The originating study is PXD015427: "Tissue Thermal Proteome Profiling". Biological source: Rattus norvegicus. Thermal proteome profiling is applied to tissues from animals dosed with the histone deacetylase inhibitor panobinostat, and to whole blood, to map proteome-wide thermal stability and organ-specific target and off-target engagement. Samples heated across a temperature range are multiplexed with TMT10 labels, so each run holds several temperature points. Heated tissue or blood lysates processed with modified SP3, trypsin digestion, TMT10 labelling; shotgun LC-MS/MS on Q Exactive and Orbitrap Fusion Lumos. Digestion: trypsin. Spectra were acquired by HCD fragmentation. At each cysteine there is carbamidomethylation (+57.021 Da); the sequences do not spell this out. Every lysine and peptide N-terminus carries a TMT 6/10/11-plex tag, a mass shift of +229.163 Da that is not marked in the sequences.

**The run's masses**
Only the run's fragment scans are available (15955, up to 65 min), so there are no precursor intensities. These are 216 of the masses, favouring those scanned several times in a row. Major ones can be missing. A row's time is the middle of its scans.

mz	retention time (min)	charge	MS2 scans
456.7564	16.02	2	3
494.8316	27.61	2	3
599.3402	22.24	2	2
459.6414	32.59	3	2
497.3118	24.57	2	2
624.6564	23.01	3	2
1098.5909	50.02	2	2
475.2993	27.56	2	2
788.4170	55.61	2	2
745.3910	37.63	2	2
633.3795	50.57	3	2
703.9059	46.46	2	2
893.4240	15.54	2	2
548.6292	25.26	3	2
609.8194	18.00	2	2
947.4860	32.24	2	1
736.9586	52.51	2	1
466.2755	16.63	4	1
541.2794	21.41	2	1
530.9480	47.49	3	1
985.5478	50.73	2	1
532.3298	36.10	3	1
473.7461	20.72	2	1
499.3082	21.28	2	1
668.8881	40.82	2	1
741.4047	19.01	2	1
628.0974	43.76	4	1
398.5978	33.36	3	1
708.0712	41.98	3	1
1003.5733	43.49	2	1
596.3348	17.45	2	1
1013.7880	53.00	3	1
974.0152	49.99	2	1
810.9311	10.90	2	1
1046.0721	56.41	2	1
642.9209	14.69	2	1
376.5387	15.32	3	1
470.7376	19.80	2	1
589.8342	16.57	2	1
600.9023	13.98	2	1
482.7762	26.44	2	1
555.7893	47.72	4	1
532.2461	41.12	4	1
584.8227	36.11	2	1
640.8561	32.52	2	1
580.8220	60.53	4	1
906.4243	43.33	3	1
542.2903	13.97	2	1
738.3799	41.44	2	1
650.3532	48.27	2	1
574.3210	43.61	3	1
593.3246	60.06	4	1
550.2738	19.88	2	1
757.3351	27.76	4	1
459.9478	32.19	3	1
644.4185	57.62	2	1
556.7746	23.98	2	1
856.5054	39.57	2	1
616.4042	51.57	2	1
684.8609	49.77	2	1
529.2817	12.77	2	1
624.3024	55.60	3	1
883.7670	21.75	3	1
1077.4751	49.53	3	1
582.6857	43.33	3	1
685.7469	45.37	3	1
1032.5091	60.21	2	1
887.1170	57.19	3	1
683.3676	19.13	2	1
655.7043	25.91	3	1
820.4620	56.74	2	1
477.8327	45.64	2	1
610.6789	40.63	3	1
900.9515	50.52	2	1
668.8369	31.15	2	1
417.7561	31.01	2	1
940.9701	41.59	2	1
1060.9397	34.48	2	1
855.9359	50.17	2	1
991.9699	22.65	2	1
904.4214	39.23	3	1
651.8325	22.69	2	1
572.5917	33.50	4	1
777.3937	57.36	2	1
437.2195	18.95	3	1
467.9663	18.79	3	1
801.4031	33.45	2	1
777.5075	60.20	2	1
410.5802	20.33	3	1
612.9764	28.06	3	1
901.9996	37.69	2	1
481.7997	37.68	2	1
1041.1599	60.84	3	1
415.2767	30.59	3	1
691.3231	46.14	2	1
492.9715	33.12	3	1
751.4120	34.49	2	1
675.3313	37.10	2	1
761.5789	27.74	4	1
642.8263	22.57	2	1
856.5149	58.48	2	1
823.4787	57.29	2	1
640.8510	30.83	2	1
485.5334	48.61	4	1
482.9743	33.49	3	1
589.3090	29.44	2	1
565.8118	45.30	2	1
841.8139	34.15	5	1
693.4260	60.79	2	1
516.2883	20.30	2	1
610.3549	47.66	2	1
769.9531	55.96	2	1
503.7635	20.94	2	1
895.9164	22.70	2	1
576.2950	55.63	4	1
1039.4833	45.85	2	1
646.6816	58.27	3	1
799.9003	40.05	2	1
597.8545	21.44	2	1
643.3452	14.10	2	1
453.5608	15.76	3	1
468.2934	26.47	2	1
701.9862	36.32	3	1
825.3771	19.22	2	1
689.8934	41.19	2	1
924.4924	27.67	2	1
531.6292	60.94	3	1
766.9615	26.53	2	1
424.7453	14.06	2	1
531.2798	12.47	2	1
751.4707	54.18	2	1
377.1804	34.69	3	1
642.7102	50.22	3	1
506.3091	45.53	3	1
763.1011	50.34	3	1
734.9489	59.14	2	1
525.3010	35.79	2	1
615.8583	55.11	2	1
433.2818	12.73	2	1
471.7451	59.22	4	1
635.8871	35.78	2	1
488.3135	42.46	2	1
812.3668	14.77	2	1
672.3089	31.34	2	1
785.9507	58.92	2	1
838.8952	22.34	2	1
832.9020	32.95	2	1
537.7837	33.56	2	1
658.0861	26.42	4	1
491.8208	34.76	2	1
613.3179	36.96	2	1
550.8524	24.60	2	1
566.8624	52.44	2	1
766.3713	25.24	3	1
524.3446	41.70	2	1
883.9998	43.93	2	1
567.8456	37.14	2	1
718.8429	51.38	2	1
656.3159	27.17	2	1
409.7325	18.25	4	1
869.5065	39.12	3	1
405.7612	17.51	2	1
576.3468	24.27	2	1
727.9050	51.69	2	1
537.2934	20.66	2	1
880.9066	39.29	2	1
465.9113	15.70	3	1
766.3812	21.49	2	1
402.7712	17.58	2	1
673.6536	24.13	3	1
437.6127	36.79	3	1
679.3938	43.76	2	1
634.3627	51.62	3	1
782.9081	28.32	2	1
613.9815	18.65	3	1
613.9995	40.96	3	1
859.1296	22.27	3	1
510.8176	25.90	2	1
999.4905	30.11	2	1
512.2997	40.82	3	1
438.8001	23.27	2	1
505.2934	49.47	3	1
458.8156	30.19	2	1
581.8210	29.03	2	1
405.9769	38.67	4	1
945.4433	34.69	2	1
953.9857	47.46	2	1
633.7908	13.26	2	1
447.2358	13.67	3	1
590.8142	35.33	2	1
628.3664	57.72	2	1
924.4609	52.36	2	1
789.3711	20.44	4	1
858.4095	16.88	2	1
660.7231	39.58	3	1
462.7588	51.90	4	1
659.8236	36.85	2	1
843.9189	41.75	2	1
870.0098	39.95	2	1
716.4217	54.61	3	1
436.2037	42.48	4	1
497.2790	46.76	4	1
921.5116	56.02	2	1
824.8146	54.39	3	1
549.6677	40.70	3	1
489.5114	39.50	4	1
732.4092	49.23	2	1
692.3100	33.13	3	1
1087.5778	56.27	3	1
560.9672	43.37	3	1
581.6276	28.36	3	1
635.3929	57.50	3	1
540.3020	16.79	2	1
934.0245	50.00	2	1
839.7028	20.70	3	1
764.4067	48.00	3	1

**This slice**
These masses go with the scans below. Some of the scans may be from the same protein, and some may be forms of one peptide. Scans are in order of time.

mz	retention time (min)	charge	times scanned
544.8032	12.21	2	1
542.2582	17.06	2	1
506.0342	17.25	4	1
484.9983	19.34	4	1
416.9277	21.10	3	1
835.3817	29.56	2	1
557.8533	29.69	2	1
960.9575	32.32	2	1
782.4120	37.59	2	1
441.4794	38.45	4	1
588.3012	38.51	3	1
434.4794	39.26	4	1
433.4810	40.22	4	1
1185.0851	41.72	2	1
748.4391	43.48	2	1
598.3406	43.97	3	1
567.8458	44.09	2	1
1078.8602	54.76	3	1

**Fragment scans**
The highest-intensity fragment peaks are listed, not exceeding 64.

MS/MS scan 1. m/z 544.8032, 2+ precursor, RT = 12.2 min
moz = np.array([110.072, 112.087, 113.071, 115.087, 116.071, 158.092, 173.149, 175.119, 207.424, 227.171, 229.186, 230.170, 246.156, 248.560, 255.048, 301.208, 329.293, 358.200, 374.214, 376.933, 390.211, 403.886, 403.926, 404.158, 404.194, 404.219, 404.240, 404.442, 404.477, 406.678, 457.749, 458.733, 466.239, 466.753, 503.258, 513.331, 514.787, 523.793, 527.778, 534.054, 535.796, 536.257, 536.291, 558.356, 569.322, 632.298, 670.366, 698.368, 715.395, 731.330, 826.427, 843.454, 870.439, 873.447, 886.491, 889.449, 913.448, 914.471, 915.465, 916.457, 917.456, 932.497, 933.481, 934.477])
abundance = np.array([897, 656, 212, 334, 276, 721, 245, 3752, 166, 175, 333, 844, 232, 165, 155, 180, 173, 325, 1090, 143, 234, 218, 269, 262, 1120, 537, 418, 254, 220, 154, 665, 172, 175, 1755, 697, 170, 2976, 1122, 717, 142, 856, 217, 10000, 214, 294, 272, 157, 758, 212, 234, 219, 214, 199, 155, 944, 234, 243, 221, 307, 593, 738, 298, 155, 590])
Suggested sequence: AREEQAR - 90%
From: DDRGK domain-containing protein 1 (Ddrgk1, D3ZAS9)
Peaks accounted for:
R-NH3 immonium 112.087
y1-NH3 158.092
y1 175.119
tag ion 230.170
y2 246.156
b1 301.208
b4++ 358.200
y3 374.214
b6++ 457.749
y4 503.258
precursor-H2O++ 535.796
precursor-NH3++ 536.291
a3 558.356
b3-NH3 569.322
y5 632.298
b4-NH3 698.368
b4 715.395
b5-NH3 826.427
b5 843.454

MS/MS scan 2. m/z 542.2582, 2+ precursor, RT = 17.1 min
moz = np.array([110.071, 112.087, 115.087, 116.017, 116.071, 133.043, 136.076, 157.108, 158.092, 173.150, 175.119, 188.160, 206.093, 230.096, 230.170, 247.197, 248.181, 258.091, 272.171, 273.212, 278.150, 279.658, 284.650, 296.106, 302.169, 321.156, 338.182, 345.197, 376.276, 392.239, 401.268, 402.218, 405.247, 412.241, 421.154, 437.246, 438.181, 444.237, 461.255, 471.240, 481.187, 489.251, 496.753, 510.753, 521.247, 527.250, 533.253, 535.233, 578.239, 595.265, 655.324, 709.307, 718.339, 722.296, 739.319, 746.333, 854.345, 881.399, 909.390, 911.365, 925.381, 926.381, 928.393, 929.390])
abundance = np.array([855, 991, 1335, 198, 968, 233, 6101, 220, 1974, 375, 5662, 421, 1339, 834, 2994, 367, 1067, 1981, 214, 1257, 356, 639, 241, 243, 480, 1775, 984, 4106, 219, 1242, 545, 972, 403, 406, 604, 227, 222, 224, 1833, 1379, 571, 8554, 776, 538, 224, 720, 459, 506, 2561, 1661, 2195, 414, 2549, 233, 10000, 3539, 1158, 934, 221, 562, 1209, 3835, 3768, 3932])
Suggested sequence: N[Deamidated]GSPCYR - 98%
From: NAD(P)(+)--arginine ADP-ribosyltransferase (Art4, F1MA10)
Peaks accounted for:
R-NH3 immonium 112.087
C(cam) immonium 133.043
Y immonium 136.076
y1-H2O 157.108
y1-NH3 158.092
y1 175.119
PC-CO internal 230.096
tag ion 230.170
PC internal 258.091
y2-NH3 321.156
y2 338.182
b1 345.197
b2 402.218
PCY internal 421.154
a3 461.255
b3-H2O 471.240
y3-NH3 481.187
b3 489.251
precursor-H2O++ 533.253
y4-NH3 578.239
y4 595.265
a5 718.339
y6-NH3 722.296
y6 739.319
b5 746.333
a6 881.399
b6 909.390

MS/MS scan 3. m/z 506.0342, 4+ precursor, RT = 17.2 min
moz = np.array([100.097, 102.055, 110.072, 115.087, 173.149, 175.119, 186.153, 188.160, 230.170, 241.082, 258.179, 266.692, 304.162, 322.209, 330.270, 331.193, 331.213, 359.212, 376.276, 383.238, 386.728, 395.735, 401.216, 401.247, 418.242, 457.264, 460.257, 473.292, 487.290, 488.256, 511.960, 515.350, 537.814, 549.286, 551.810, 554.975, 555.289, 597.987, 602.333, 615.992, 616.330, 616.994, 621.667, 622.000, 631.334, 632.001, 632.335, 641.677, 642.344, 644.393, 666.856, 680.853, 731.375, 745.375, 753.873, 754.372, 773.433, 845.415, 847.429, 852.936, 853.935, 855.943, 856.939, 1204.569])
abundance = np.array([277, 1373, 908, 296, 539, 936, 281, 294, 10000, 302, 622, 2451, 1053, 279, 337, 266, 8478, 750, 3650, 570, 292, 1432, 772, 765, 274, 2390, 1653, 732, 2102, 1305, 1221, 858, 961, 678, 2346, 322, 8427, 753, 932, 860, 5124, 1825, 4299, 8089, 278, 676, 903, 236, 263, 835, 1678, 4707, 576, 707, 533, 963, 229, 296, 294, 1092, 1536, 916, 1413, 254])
Suggested sequence: EEQKEEEERK - 99%
From: DDRGK domain-containing protein 1 (Ddrgk1, D3ZAS9)
Peaks accounted for:
E immonium 102.055
tag ion 230.170
y2-NH3++ 258.179
y2++ 266.692
y3-H2O++ 322.209
y3++ 331.213
b1 359.212
y1 376.276
y4-H2O++ 386.728
y4++ 395.735
y5++ 460.257
b4++ 487.290
b2 488.256
y8+++ 511.960
y2-NH3 515.350
b9+++ 549.286
b5++ 551.810
y9+++ 554.975
b6++ 616.330
y3-NH3 644.393
b7++ 680.853
b8++ 745.375
y4-NH3 773.433

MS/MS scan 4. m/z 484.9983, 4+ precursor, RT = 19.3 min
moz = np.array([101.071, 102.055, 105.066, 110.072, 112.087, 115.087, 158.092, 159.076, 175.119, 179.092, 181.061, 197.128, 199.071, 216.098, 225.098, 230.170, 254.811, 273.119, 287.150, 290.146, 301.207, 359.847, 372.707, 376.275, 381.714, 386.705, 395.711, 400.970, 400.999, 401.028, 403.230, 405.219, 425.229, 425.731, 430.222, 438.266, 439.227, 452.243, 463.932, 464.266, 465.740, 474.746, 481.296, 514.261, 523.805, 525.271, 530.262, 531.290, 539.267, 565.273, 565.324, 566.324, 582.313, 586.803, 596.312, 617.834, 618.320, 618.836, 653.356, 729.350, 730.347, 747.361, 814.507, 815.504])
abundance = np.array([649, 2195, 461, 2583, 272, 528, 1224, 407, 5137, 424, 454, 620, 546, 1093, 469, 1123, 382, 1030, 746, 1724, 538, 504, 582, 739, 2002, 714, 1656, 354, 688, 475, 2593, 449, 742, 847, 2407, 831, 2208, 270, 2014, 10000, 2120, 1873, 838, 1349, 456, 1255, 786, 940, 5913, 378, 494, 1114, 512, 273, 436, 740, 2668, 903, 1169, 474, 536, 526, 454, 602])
Suggested sequence: AHQSHSAEIESQIDR - 99%
From: Suppressor of IKBKE 1 (Sike1, Q5FWT9)
Peaks accounted for:
Q immonium 101.071
E immonium 102.055
H immonium 110.072
R-NH3 immonium 112.087
y1-NH3 158.092
SA internal 159.076
y1 175.119
QS internal 216.098
SH internal 225.098
tag ion 230.170
y2-NH3 273.119
y2 290.146
b1 301.207
b8+++ 359.847
b5-H2O++ 386.705
b5++ 395.711
y3 403.230
b6-H2O++ 430.222
b2 438.266
b6++ 439.227
b7-H2O++ 465.740
b7++ 474.746
y4-NH3 514.261
b8-H2O++ 530.262
y4 531.290
b8++ 539.267
y10-H2O++ 565.273
b3 566.324
b9-H2O++ 586.803
y5 618.320
b4 653.356
y6-H2O 729.350
y6 747.361

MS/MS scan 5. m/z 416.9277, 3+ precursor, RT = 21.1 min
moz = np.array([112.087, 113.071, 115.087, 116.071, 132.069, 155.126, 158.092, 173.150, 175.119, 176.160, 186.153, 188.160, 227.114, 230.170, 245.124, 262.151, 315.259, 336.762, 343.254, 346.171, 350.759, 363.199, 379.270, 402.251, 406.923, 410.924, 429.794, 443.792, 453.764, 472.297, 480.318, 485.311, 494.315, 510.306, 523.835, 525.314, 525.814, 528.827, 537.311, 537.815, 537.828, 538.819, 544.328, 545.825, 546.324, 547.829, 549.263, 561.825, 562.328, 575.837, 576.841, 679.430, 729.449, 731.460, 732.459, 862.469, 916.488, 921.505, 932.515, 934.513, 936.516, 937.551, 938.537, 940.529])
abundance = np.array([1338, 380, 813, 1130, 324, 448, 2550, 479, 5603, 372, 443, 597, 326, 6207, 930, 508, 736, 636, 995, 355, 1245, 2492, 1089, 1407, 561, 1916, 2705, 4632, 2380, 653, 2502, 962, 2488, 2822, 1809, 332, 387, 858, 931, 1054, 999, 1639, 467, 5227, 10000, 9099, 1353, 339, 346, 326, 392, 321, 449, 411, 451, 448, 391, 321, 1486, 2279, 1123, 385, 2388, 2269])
Suggested sequence: LKGETSR - 99%
From: Nicastrin (Ncstn, Q8CGU6)
Peaks accounted for:
R-NH3 immonium 112.087
y1-NH3 158.092
y1 175.119
tag ion 230.170
y2-NH3 245.124
y2 262.151
a1 315.259
b1 343.254
y3-NH3 346.171
b2++ 350.759
y3 363.199
b3++ 379.270
precursor-H2O+++ 410.924
b4++ 443.792
y6++ 453.764
b5-H2O++ 485.311
b5++ 494.315
b6-H2O++ 528.827
b6++ 537.828
KGE internal 544.328
y5 549.263

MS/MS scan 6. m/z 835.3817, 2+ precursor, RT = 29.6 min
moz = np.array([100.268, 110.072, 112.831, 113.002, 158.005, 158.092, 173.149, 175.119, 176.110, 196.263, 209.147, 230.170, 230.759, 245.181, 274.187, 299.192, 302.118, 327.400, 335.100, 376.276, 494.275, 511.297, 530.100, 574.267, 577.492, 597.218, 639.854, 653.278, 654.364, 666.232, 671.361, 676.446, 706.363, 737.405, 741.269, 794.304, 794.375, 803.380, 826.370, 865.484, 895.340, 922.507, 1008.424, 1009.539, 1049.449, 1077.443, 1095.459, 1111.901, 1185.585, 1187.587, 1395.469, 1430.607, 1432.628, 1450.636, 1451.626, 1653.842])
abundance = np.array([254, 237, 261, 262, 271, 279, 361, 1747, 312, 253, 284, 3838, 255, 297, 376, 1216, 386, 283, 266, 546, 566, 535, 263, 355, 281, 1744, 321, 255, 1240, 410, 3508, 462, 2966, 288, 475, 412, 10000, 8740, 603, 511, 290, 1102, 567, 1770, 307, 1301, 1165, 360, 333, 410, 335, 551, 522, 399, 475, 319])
Suggested sequence: unknown

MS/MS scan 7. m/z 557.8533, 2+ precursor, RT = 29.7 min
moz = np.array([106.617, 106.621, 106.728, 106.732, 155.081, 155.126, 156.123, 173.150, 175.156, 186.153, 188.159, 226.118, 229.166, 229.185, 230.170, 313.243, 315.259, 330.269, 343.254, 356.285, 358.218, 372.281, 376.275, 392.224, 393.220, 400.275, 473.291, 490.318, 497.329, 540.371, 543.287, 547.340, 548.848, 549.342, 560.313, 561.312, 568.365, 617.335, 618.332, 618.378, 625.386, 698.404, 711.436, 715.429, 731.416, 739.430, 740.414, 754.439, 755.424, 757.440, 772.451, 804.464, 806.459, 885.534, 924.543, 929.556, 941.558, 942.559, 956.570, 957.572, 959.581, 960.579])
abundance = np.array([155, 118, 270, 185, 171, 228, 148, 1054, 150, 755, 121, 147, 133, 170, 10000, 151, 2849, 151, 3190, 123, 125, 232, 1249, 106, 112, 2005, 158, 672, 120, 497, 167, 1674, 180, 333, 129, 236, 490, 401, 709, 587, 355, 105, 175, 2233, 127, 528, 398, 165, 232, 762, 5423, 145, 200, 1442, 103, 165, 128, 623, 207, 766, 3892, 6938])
Suggested sequence: LGPAGNK - 99%
From: Protein kinase C alpha type (Prkca, P05696)
Peaks accounted for:
GP internal 155.081
GPA internal 226.118
tag ion 230.170
a1 315.259
b1 343.254
y5++ 358.218
a2 372.281
y1 376.275
b2 400.275
y2-NH3 473.291
y2 490.318
b3 497.329
a4 540.371
y3 547.340
precursor-H2O++ 548.848
precursor-NH3++ 549.342
b4 568.365
y4 618.378
b5 625.386
y5-NH3 698.404
a6 711.436
y5 715.429
b6 739.430
y6-NH3 755.424
y6 772.451

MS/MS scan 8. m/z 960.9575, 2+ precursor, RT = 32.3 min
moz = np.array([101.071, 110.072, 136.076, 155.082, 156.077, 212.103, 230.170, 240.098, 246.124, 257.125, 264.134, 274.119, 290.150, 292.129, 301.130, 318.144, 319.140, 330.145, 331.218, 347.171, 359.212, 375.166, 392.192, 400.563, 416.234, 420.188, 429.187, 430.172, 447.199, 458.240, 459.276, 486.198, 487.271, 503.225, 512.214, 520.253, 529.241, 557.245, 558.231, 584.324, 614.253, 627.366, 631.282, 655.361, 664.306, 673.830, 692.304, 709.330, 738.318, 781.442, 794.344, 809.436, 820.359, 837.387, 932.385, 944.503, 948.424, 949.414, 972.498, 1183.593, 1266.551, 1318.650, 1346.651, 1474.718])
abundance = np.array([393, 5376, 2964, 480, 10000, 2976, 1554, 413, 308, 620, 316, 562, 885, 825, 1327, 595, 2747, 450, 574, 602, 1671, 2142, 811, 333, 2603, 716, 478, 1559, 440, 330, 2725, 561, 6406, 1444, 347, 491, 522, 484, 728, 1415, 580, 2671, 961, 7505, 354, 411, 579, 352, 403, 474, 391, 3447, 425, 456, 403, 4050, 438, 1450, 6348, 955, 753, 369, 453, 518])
Suggested sequence: EGAPAPGYPNYQQYH - 99%
From: Translocase of inner mitochondrial membrane 17b (Timm17b, A0A8J8XD91)
Peaks accounted for:
Q immonium 101.071
H immonium 110.072
Y immonium 136.076
PG internal 155.082
y1 156.077
PN internal 212.103
tag ion 230.170
QQ internal 257.125
YQ-CO internal 264.134
YQ internal 292.129
y2-H2O 301.130
PGY internal 318.144
y2 319.140
a1 331.218
b1 359.212
YPN internal 375.166
b2 416.234
YQQ internal 420.188
y3-H2O 429.187
y3-NH3 430.172
y3 447.199
a3 459.276
b3 487.271
PNYQ internal 503.225
PGYPN internal 529.241
y4-H2O 557.245
y4-NH3 558.231
b4 584.324
a5 627.366
PNYQQ internal 631.282
b5 655.361
PGYPNY internal 692.304
y5 738.318
a7 781.442
PNYQQY internal 794.344
b7 809.436
y7-NH3 932.385
a8 944.503
y7 949.414
b8 972.498
b10 1183.593
y10 1266.551
b11 1346.651
b12 1474.718

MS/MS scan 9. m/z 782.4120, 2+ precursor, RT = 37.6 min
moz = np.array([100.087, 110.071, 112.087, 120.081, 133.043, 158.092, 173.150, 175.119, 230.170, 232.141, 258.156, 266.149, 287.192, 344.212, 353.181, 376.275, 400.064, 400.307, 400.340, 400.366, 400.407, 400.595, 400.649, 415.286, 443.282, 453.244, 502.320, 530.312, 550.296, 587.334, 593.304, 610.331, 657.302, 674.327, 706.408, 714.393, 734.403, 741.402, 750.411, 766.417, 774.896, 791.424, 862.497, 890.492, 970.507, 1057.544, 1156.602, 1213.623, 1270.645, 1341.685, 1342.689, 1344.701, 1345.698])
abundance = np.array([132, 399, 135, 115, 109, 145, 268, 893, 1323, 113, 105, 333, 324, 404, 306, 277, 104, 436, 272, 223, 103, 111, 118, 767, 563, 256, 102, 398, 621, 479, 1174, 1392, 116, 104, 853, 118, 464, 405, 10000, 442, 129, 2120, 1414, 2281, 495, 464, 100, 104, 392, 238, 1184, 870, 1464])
Suggested sequence: GGVSGFGVPPASM[Oxidation]R - 99%
From: Derlin (Derl1, A0A9K3Y8E4)
Peaks accounted for:
R-NH3 immonium 112.087
F immonium 120.081
y1-NH3 158.092
y1 175.119
tag ion 230.170
y2-CH4SO 258.156
PPA internal 266.149
b1 287.192
b2 344.212
PPAS internal 353.181
a3 415.286
b3 443.282
a4 502.320
b4 530.312
b5 587.334
y6-CH4SO 610.331
y6-NH3 657.302
y6 674.327
a6 706.408
b6 734.403
precursor-CH4SO++ 750.411
y8-CH4SO 766.417
b7 791.424
a8 862.497
b8 890.492
y10-CH4SO 970.507
y11-CH4SO 1057.544
y12-CH4SO 1156.602
y13-CH4SO 1213.623

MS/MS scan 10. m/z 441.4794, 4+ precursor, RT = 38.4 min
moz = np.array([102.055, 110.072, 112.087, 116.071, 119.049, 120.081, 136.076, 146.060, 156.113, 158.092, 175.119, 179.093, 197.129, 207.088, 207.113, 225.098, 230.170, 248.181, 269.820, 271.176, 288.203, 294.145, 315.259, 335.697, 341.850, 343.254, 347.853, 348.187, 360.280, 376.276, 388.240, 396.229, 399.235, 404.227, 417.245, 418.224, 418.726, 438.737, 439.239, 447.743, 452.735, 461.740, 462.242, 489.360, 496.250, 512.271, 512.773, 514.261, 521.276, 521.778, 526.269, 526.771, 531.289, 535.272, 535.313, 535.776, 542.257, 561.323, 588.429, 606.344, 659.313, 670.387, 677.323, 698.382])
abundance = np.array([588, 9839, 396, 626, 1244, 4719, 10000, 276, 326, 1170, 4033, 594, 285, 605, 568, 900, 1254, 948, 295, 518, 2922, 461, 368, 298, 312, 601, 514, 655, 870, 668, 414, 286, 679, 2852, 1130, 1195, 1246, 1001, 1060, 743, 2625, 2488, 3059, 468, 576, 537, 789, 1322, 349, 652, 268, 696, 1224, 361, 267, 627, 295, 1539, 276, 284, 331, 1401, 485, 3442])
Suggested sequence: IW[Dioxidation]HHSFYNELR - 90%
From: Actin, aortic smooth muscle (Acta2, P62738) (or a close relative)
Peaks accounted for:
E immonium 102.055
H immonium 110.072
R-NH3 immonium 112.087
F immonium 120.081
Y immonium 136.076
y1-NH3 158.092
y1 175.119
HS-H2O internal 207.088
HS internal 225.098
tag ion 230.170
y2-NH3 271.176
y2 288.203
a1 315.259
b1 343.254
y3-H2O 399.235
y3 417.245
b4++ 418.224
b4++ isotope 418.726
b5-H2O++ 452.735
b5++ 461.740
y4-NH3 514.261
b6-H2O++ 526.269
y4 531.289
b6++ 535.272
b2 561.323
a3 670.387
y5-NH3 677.323
b3 698.382

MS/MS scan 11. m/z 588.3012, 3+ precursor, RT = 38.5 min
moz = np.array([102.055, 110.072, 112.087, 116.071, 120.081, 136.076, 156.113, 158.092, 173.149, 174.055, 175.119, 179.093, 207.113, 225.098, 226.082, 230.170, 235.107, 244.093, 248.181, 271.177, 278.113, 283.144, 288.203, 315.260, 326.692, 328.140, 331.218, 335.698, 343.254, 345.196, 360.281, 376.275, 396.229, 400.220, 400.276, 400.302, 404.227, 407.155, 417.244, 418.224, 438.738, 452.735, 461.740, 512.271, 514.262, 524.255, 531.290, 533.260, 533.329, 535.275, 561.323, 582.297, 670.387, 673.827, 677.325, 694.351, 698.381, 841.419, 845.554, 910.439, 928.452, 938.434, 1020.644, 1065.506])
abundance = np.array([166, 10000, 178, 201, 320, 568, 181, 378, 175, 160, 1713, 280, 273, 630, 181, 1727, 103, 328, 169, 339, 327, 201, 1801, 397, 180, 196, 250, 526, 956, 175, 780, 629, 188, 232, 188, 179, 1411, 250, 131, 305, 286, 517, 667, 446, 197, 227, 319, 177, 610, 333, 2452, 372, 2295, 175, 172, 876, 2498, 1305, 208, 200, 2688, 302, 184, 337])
Same neutral mass as scan 10, at another charge and at about the same time. Shared peaks include that scan's b3, b4++, b5++, b6++, y1, y2, y3 and y4.
Suggested sequence: IW[Dioxidation]HHSFYNELR - 90%
From: Actin, aortic smooth muscle (Acta2, P62738) (or a close relative)
Peaks accounted for:
E immonium 102.055
H immonium 110.072
R-NH3 immonium 112.087
F immonium 120.081
Y immonium 136.076
y1-NH3 158.092
y1 175.119
SF-CO internal 207.113
HS internal 225.098
NE-H2O internal 226.082
tag ion 230.170
SF internal 235.107
NE internal 244.093
y2-NH3 271.177
YN internal 278.113
y2 288.203
a1 315.260
b1 343.254
y3-NH3 400.220
YNE internal 407.155
y3 417.244
b4++ 418.224
b5-H2O++ 452.735
b5++ 461.740
y4-NH3 514.262
y8-H2O++ 524.255
y4 531.290
y8++ 533.260
a2 533.329
b6++ 535.275
b2 561.323
precursor-H2O+++ 582.297
a3 670.387
b8++ 673.827
y5-NH3 677.325
y5 694.351
b3 698.381
y6 841.419
y7-H2O 910.439
y7 928.452
y8 1065.506

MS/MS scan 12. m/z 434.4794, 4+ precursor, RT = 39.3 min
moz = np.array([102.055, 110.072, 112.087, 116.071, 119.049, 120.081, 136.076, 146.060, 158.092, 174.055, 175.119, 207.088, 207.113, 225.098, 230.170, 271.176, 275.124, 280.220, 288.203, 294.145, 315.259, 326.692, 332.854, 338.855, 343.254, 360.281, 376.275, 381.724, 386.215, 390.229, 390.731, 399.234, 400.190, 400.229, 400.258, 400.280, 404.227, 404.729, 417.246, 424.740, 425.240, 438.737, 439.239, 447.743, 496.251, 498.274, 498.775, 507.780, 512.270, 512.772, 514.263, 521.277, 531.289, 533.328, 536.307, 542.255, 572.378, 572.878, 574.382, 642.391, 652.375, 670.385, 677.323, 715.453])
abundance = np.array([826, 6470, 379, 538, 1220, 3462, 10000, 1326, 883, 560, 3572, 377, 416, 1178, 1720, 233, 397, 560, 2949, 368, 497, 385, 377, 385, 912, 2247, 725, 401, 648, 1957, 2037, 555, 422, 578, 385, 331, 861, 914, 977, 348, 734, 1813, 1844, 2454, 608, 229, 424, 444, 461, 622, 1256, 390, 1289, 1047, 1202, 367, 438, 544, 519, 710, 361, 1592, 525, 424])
Compared with scan 11, this peptide measures about 27.99 Da lighter. Shared peaks include scan 11's b1, y1, y2, y3 and y4. Moved by the same mass, divided by the ion's charge: scan 11's b2 to 533.328, b3 to 670.385, b4++ to 404.227, b5++ to 447.743, b6++ to 521.277.
Suggested sequence: IW[Trp->Kynurenin]HHSFYNELR - 90%
From: Actin, aortic smooth muscle (Acta2, P62738) (or a close relative)
Peaks accounted for:
E immonium 102.055
H immonium 110.072
R-NH3 immonium 112.087
F immonium 120.081
Y immonium 136.076
y1-NH3 158.092
y1 175.119
HS-H2O internal 207.088
HS internal 225.098
tag ion 230.170
y2-NH3 271.176
HH internal 275.124
y2 288.203
a1 315.259
b3-H2O++ 326.692
b1 343.254
y3-H2O 399.234
b4++ 404.227
y3 417.246
b5-H2O++ 438.737
b5-H2O++ isotope 439.239
b5++ 447.743
b6-H2O++ 512.270
y4-NH3 514.263
b6++ 521.277
y4 531.289
b2 533.328
a3 642.391
b3-H2O 652.375
b3 670.385
y5-NH3 677.323

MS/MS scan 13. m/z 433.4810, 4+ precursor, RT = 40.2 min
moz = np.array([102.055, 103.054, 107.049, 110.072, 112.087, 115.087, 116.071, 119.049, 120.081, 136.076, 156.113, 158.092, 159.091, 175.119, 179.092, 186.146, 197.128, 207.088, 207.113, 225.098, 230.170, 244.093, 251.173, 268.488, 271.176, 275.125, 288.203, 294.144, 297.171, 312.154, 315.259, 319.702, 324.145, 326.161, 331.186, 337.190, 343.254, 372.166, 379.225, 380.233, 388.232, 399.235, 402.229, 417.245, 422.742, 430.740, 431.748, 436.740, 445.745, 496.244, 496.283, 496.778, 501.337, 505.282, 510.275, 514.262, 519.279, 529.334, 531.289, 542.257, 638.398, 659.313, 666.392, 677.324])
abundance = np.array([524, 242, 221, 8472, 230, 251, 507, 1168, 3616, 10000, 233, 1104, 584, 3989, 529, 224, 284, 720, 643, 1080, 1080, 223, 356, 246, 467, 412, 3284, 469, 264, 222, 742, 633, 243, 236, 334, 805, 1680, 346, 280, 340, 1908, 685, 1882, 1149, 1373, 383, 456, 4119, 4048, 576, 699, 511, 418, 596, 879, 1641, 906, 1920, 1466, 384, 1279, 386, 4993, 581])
Compared with scan 12, this peptide measures about 3.99 Da lighter. Shared peaks include scan 12's b1, y1, y2, y3 and y4. Shifted by that mass, divided by the ion's charge: scan 12's b2 to 529.334, b3 to 666.392, b4++ to 402.229, b5++ to 445.745, b6++ to 519.279.
Suggested sequence: IWHHSFYNELR - 99%
From: Actin, aortic smooth muscle (Acta2, P62738) (or a close relative)
Peaks accounted for:
E immonium 102.055
H immonium 110.072
R-NH3 immonium 112.087
F immonium 120.081
Y immonium 136.076
y1-NH3 158.092
W immonium 159.091
y1 175.119
HS-H2O internal 207.088
HS internal 225.098
tag ion 230.170
NE internal 244.093
b4+++ 268.488
y2-NH3 271.176
HH internal 275.125
y2 288.203
a1 315.259
WH internal 324.145
b1 343.254
HSF internal 372.166
y3-H2O 399.235
b4++ 402.229
y3 417.245
b5-H2O++ 436.740
b5++ 445.745
a2 501.337
b6-H2O++ 510.275
y4-NH3 514.262
b6++ 519.279
b2 529.334
y4 531.289
a3 638.398
b3 666.392
y5-NH3 677.324

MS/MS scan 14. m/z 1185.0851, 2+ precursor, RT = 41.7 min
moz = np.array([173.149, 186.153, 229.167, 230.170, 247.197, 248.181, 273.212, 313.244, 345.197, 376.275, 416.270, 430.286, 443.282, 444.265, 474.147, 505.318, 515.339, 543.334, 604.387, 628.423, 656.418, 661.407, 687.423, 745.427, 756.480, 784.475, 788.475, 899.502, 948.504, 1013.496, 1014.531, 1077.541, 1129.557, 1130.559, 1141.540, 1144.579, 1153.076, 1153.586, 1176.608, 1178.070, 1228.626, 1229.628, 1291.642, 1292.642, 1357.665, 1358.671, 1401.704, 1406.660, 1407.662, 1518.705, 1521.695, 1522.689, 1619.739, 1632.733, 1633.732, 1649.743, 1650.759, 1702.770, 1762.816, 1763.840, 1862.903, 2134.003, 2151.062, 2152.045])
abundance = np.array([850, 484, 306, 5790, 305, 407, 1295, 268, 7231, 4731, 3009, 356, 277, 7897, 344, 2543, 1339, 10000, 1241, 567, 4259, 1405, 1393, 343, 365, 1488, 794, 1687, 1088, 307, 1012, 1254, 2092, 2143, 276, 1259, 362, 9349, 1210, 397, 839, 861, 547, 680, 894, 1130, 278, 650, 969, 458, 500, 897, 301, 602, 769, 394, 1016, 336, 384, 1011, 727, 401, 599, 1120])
Suggested sequence: DVVIQDDDVECTM[Oxidation]VEK - 99%
From: Protein kinase C alpha type (Prkca, P05696) (or a close relative)
Peaks accounted for:
tag ion 230.170
b1 345.197
y1 376.275
a2 416.270
b2 444.265
QDDD internal 474.147
y2 505.318
a3 515.339
b3 543.334
y3 604.387
a4 628.423
b4 656.418
y4-CH4SO 687.423
a5 756.480
b5 784.475
y5-CH4SO 788.475
b6 899.502
y6-CH4SO 948.504
b7 1014.531
y7-CH4SO 1077.541
b8 1129.557
b8 isotope 1130.559
y7 1141.540
y8-CH4SO 1176.608
b9 1228.626
b9 isotope 1229.628
y9-CH4SO 1291.642
y9-CH4SO isotope 1292.642
b10 1357.665
b10 isotope 1358.671
y10-CH4SO 1406.660
y10-CH4SO isotope 1407.662
y11-CH4SO 1521.695
y11-CH4SO isotope 1522.689
y12-CH4SO 1649.743

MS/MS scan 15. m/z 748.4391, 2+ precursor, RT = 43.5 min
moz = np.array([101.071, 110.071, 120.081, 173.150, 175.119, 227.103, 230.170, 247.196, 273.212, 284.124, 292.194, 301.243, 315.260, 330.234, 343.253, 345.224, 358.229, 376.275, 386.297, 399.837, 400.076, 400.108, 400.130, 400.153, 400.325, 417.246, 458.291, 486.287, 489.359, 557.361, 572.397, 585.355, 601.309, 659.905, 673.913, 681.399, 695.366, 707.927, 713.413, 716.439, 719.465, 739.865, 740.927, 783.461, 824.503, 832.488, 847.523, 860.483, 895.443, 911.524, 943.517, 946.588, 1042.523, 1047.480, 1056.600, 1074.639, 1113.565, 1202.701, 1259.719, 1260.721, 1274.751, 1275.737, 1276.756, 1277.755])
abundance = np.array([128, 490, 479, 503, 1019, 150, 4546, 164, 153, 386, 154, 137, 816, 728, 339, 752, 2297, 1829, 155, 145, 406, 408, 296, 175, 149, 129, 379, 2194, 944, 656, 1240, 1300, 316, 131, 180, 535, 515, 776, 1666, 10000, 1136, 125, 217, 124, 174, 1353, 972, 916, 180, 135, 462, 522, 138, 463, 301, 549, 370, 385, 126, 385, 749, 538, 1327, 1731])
Suggested sequence: QQVQFM[Oxidation]LK - 99%
From: Microtubule-actin cross-linking factor 1 (Macf1, D3ZHV2)
Peaks accounted for:
Q immonium 101.071
F immonium 120.081
tag ion 230.170
a1 330.234
b1 358.229
y1 376.275
a2 458.291
b2 486.287
y2 489.359
a3 557.361
y3-CH4SO 572.397
b3 585.355
b4 713.413
precursor-CH4SO++ 716.439
y4-CH4SO 719.465
y4 783.461
a5 832.488
y5-CH4SO 847.523
b5 860.483
y5 911.524
b6-CH4SO 943.517
y6-CH4SO 946.588
b7-CH4SO 1056.600

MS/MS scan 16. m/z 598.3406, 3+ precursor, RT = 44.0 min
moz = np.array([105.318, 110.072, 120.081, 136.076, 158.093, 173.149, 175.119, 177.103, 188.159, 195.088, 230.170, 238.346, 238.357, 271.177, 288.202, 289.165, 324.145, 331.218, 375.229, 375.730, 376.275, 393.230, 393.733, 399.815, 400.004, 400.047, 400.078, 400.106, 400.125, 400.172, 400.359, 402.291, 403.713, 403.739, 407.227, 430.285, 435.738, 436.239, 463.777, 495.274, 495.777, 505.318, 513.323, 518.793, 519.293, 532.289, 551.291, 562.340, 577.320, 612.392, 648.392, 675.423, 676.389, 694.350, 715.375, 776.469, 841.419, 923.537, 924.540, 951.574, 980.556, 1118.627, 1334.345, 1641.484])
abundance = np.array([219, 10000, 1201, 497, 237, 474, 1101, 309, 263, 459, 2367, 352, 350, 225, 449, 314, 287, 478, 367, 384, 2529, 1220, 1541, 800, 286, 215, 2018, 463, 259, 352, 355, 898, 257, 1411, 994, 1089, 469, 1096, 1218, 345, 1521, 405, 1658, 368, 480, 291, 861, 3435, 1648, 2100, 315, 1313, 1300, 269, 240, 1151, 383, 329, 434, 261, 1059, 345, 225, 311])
Suggested sequence: TVM[Oxidation]VHGFTLGEK - 99%
From: Isoleucine--tRNA ligase, mitochondrial (Iars2, A0A0G2K261)
Peaks accounted for:
H immonium 110.072
F immonium 120.081
HG internal 195.088
tag ion 230.170
b1 331.218
y1 376.275
a2 402.291
b5++ 407.227
b2 430.285
b6++ 435.738
y2 505.318
b3-CH4SO 513.323
y3 562.340
b3 577.320
b4-CH4SO 612.392
a4 648.392
y4 675.423
b4 676.389
y5 776.469
y6 923.537
y7 980.556

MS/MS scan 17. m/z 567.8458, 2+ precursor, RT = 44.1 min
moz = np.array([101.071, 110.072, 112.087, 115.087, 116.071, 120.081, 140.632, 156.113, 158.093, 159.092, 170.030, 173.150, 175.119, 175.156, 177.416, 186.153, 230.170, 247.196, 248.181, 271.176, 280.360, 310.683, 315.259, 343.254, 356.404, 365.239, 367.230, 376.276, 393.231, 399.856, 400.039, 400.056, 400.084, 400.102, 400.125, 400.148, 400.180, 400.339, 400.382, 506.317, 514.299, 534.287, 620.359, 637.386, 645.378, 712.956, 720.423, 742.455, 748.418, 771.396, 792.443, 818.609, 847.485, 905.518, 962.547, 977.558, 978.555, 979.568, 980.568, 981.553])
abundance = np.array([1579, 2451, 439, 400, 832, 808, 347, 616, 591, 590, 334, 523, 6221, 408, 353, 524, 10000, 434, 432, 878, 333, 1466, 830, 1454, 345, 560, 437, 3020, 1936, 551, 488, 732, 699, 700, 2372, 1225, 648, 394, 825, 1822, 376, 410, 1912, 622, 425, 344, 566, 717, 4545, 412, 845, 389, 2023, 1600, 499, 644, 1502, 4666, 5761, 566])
Suggested sequence: YLNQVLR - 80%
From: Choline kinase alpha (Chka, Q01134), if the peptide is right
Peaks accounted for:
Q immonium 101.071
R-NH3 immonium 112.087
y1-NH3 158.093
y1 175.119
tag ion 230.170
y2-NH3 271.176
a1 365.239
b1 393.231
b2 506.317
b3 620.359
a4 720.423
y6 742.455
b4 748.418
b5 847.485

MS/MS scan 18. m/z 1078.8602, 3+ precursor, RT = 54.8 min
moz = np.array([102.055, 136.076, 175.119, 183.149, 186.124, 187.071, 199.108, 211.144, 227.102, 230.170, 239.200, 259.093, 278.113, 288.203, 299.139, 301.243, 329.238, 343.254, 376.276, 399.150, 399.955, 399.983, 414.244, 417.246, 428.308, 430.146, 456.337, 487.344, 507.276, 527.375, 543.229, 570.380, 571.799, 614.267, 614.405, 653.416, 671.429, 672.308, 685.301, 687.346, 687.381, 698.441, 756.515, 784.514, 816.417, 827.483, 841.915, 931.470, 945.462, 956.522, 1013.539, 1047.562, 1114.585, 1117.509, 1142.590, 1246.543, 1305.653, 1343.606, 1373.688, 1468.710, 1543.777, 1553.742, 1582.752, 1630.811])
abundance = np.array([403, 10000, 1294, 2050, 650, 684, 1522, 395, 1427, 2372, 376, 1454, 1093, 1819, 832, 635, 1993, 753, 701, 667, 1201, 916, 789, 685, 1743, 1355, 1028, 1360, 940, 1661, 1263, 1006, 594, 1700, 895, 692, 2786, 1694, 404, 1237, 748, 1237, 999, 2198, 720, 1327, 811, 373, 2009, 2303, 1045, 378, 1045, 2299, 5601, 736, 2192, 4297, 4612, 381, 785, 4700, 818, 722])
Suggested sequence: LLNQEEGEYYNVPIPEGDEEGNVELR - 99%
From: Protein kinase C alpha type (Prkca, P05696)
Peaks accounted for:
E immonium 102.055
Y immonium 136.076
y1 175.119
PI-CO internal 183.149
EG internal 187.071
PE-CO internal 199.108
PI internal 211.144
PE internal 227.102
tag ion 230.170
EE internal 259.093
YN internal 278.113
y2 288.203
b1 343.254
PEGD internal 399.150
y3 417.246
b2 456.337
b3 570.380
y12++ 672.308
y6 687.381
b4 698.441
y7 816.417
b5 827.483
y8 945.462
b6 956.522
b7 1013.539
y10 1117.509
b8 1142.590
y11 1246.543
b9 1305.653
y12 1343.606
b10 1468.710
y14 1553.742
b11 1582.752

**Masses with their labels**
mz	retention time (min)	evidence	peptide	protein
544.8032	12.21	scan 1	AREEQAR	Ddrgk1
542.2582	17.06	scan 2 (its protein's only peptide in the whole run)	N[Deamidated]GSPCYR	Art4 (rests on one peptide)
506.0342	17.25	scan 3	EEQKEEEERK	Ddrgk1
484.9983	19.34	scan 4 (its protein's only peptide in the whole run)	AHQSHSAEIESQIDR	Sike1 (rests on one peptide)
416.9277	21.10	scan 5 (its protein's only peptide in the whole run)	LKGETSR	Ncstn (rests on one peptide)
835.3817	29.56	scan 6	unknown	-
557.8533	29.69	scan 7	LGPAGNK	Prkca
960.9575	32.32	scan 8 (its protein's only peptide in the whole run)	EGAPAPGYPNYQQYH	Timm17b (rests on one peptide)
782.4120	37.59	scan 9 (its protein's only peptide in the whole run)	GGVSGFGVPPASM[Oxidation]R	Derl1 (rests on one peptide)
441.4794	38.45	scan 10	IW[Dioxidation]HHSFYNELR	Acta2 (or a close relative)
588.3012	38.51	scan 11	IW[Dioxidation]HHSFYNELR	Acta2 (or a close relative)
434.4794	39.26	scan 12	IW[Trp->Kynurenin]HHSFYNELR	Acta2 (or a close relative)
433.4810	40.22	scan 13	IWHHSFYNELR	Acta2 (or a close relative)
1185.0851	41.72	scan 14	DVVIQDDDVECTM[Oxidation]VEK	Prkca (or a close relative)
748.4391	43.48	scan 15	QQVQFM[Oxidation]LK	Macf1
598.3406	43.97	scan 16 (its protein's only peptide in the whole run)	TVM[Oxidation]VHGFTLGEK	Iars2 (rests on one peptide)
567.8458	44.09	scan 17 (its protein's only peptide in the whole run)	YLNQVLR (uncertain)	Chka, if the peptide is right (rests on one peptide)
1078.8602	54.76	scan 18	LLNQEEGEYYNVPIPEGDEEGNVELR	Prkca

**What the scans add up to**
- Scans 1 and 3: 2 peptides of DDRGK domain-containing protein 1 (Ddrgk1, D3ZAS9). These scans cover residues 192-208 of its 339 residues.
- Scans 7, 14 and 18: 3 peptides of Protein kinase C alpha type (Prkca, P05696). These scans cover residues 277-302, 310-316 and 373-388 of its 672 residues. 1 of the peptides could also come from a close relative.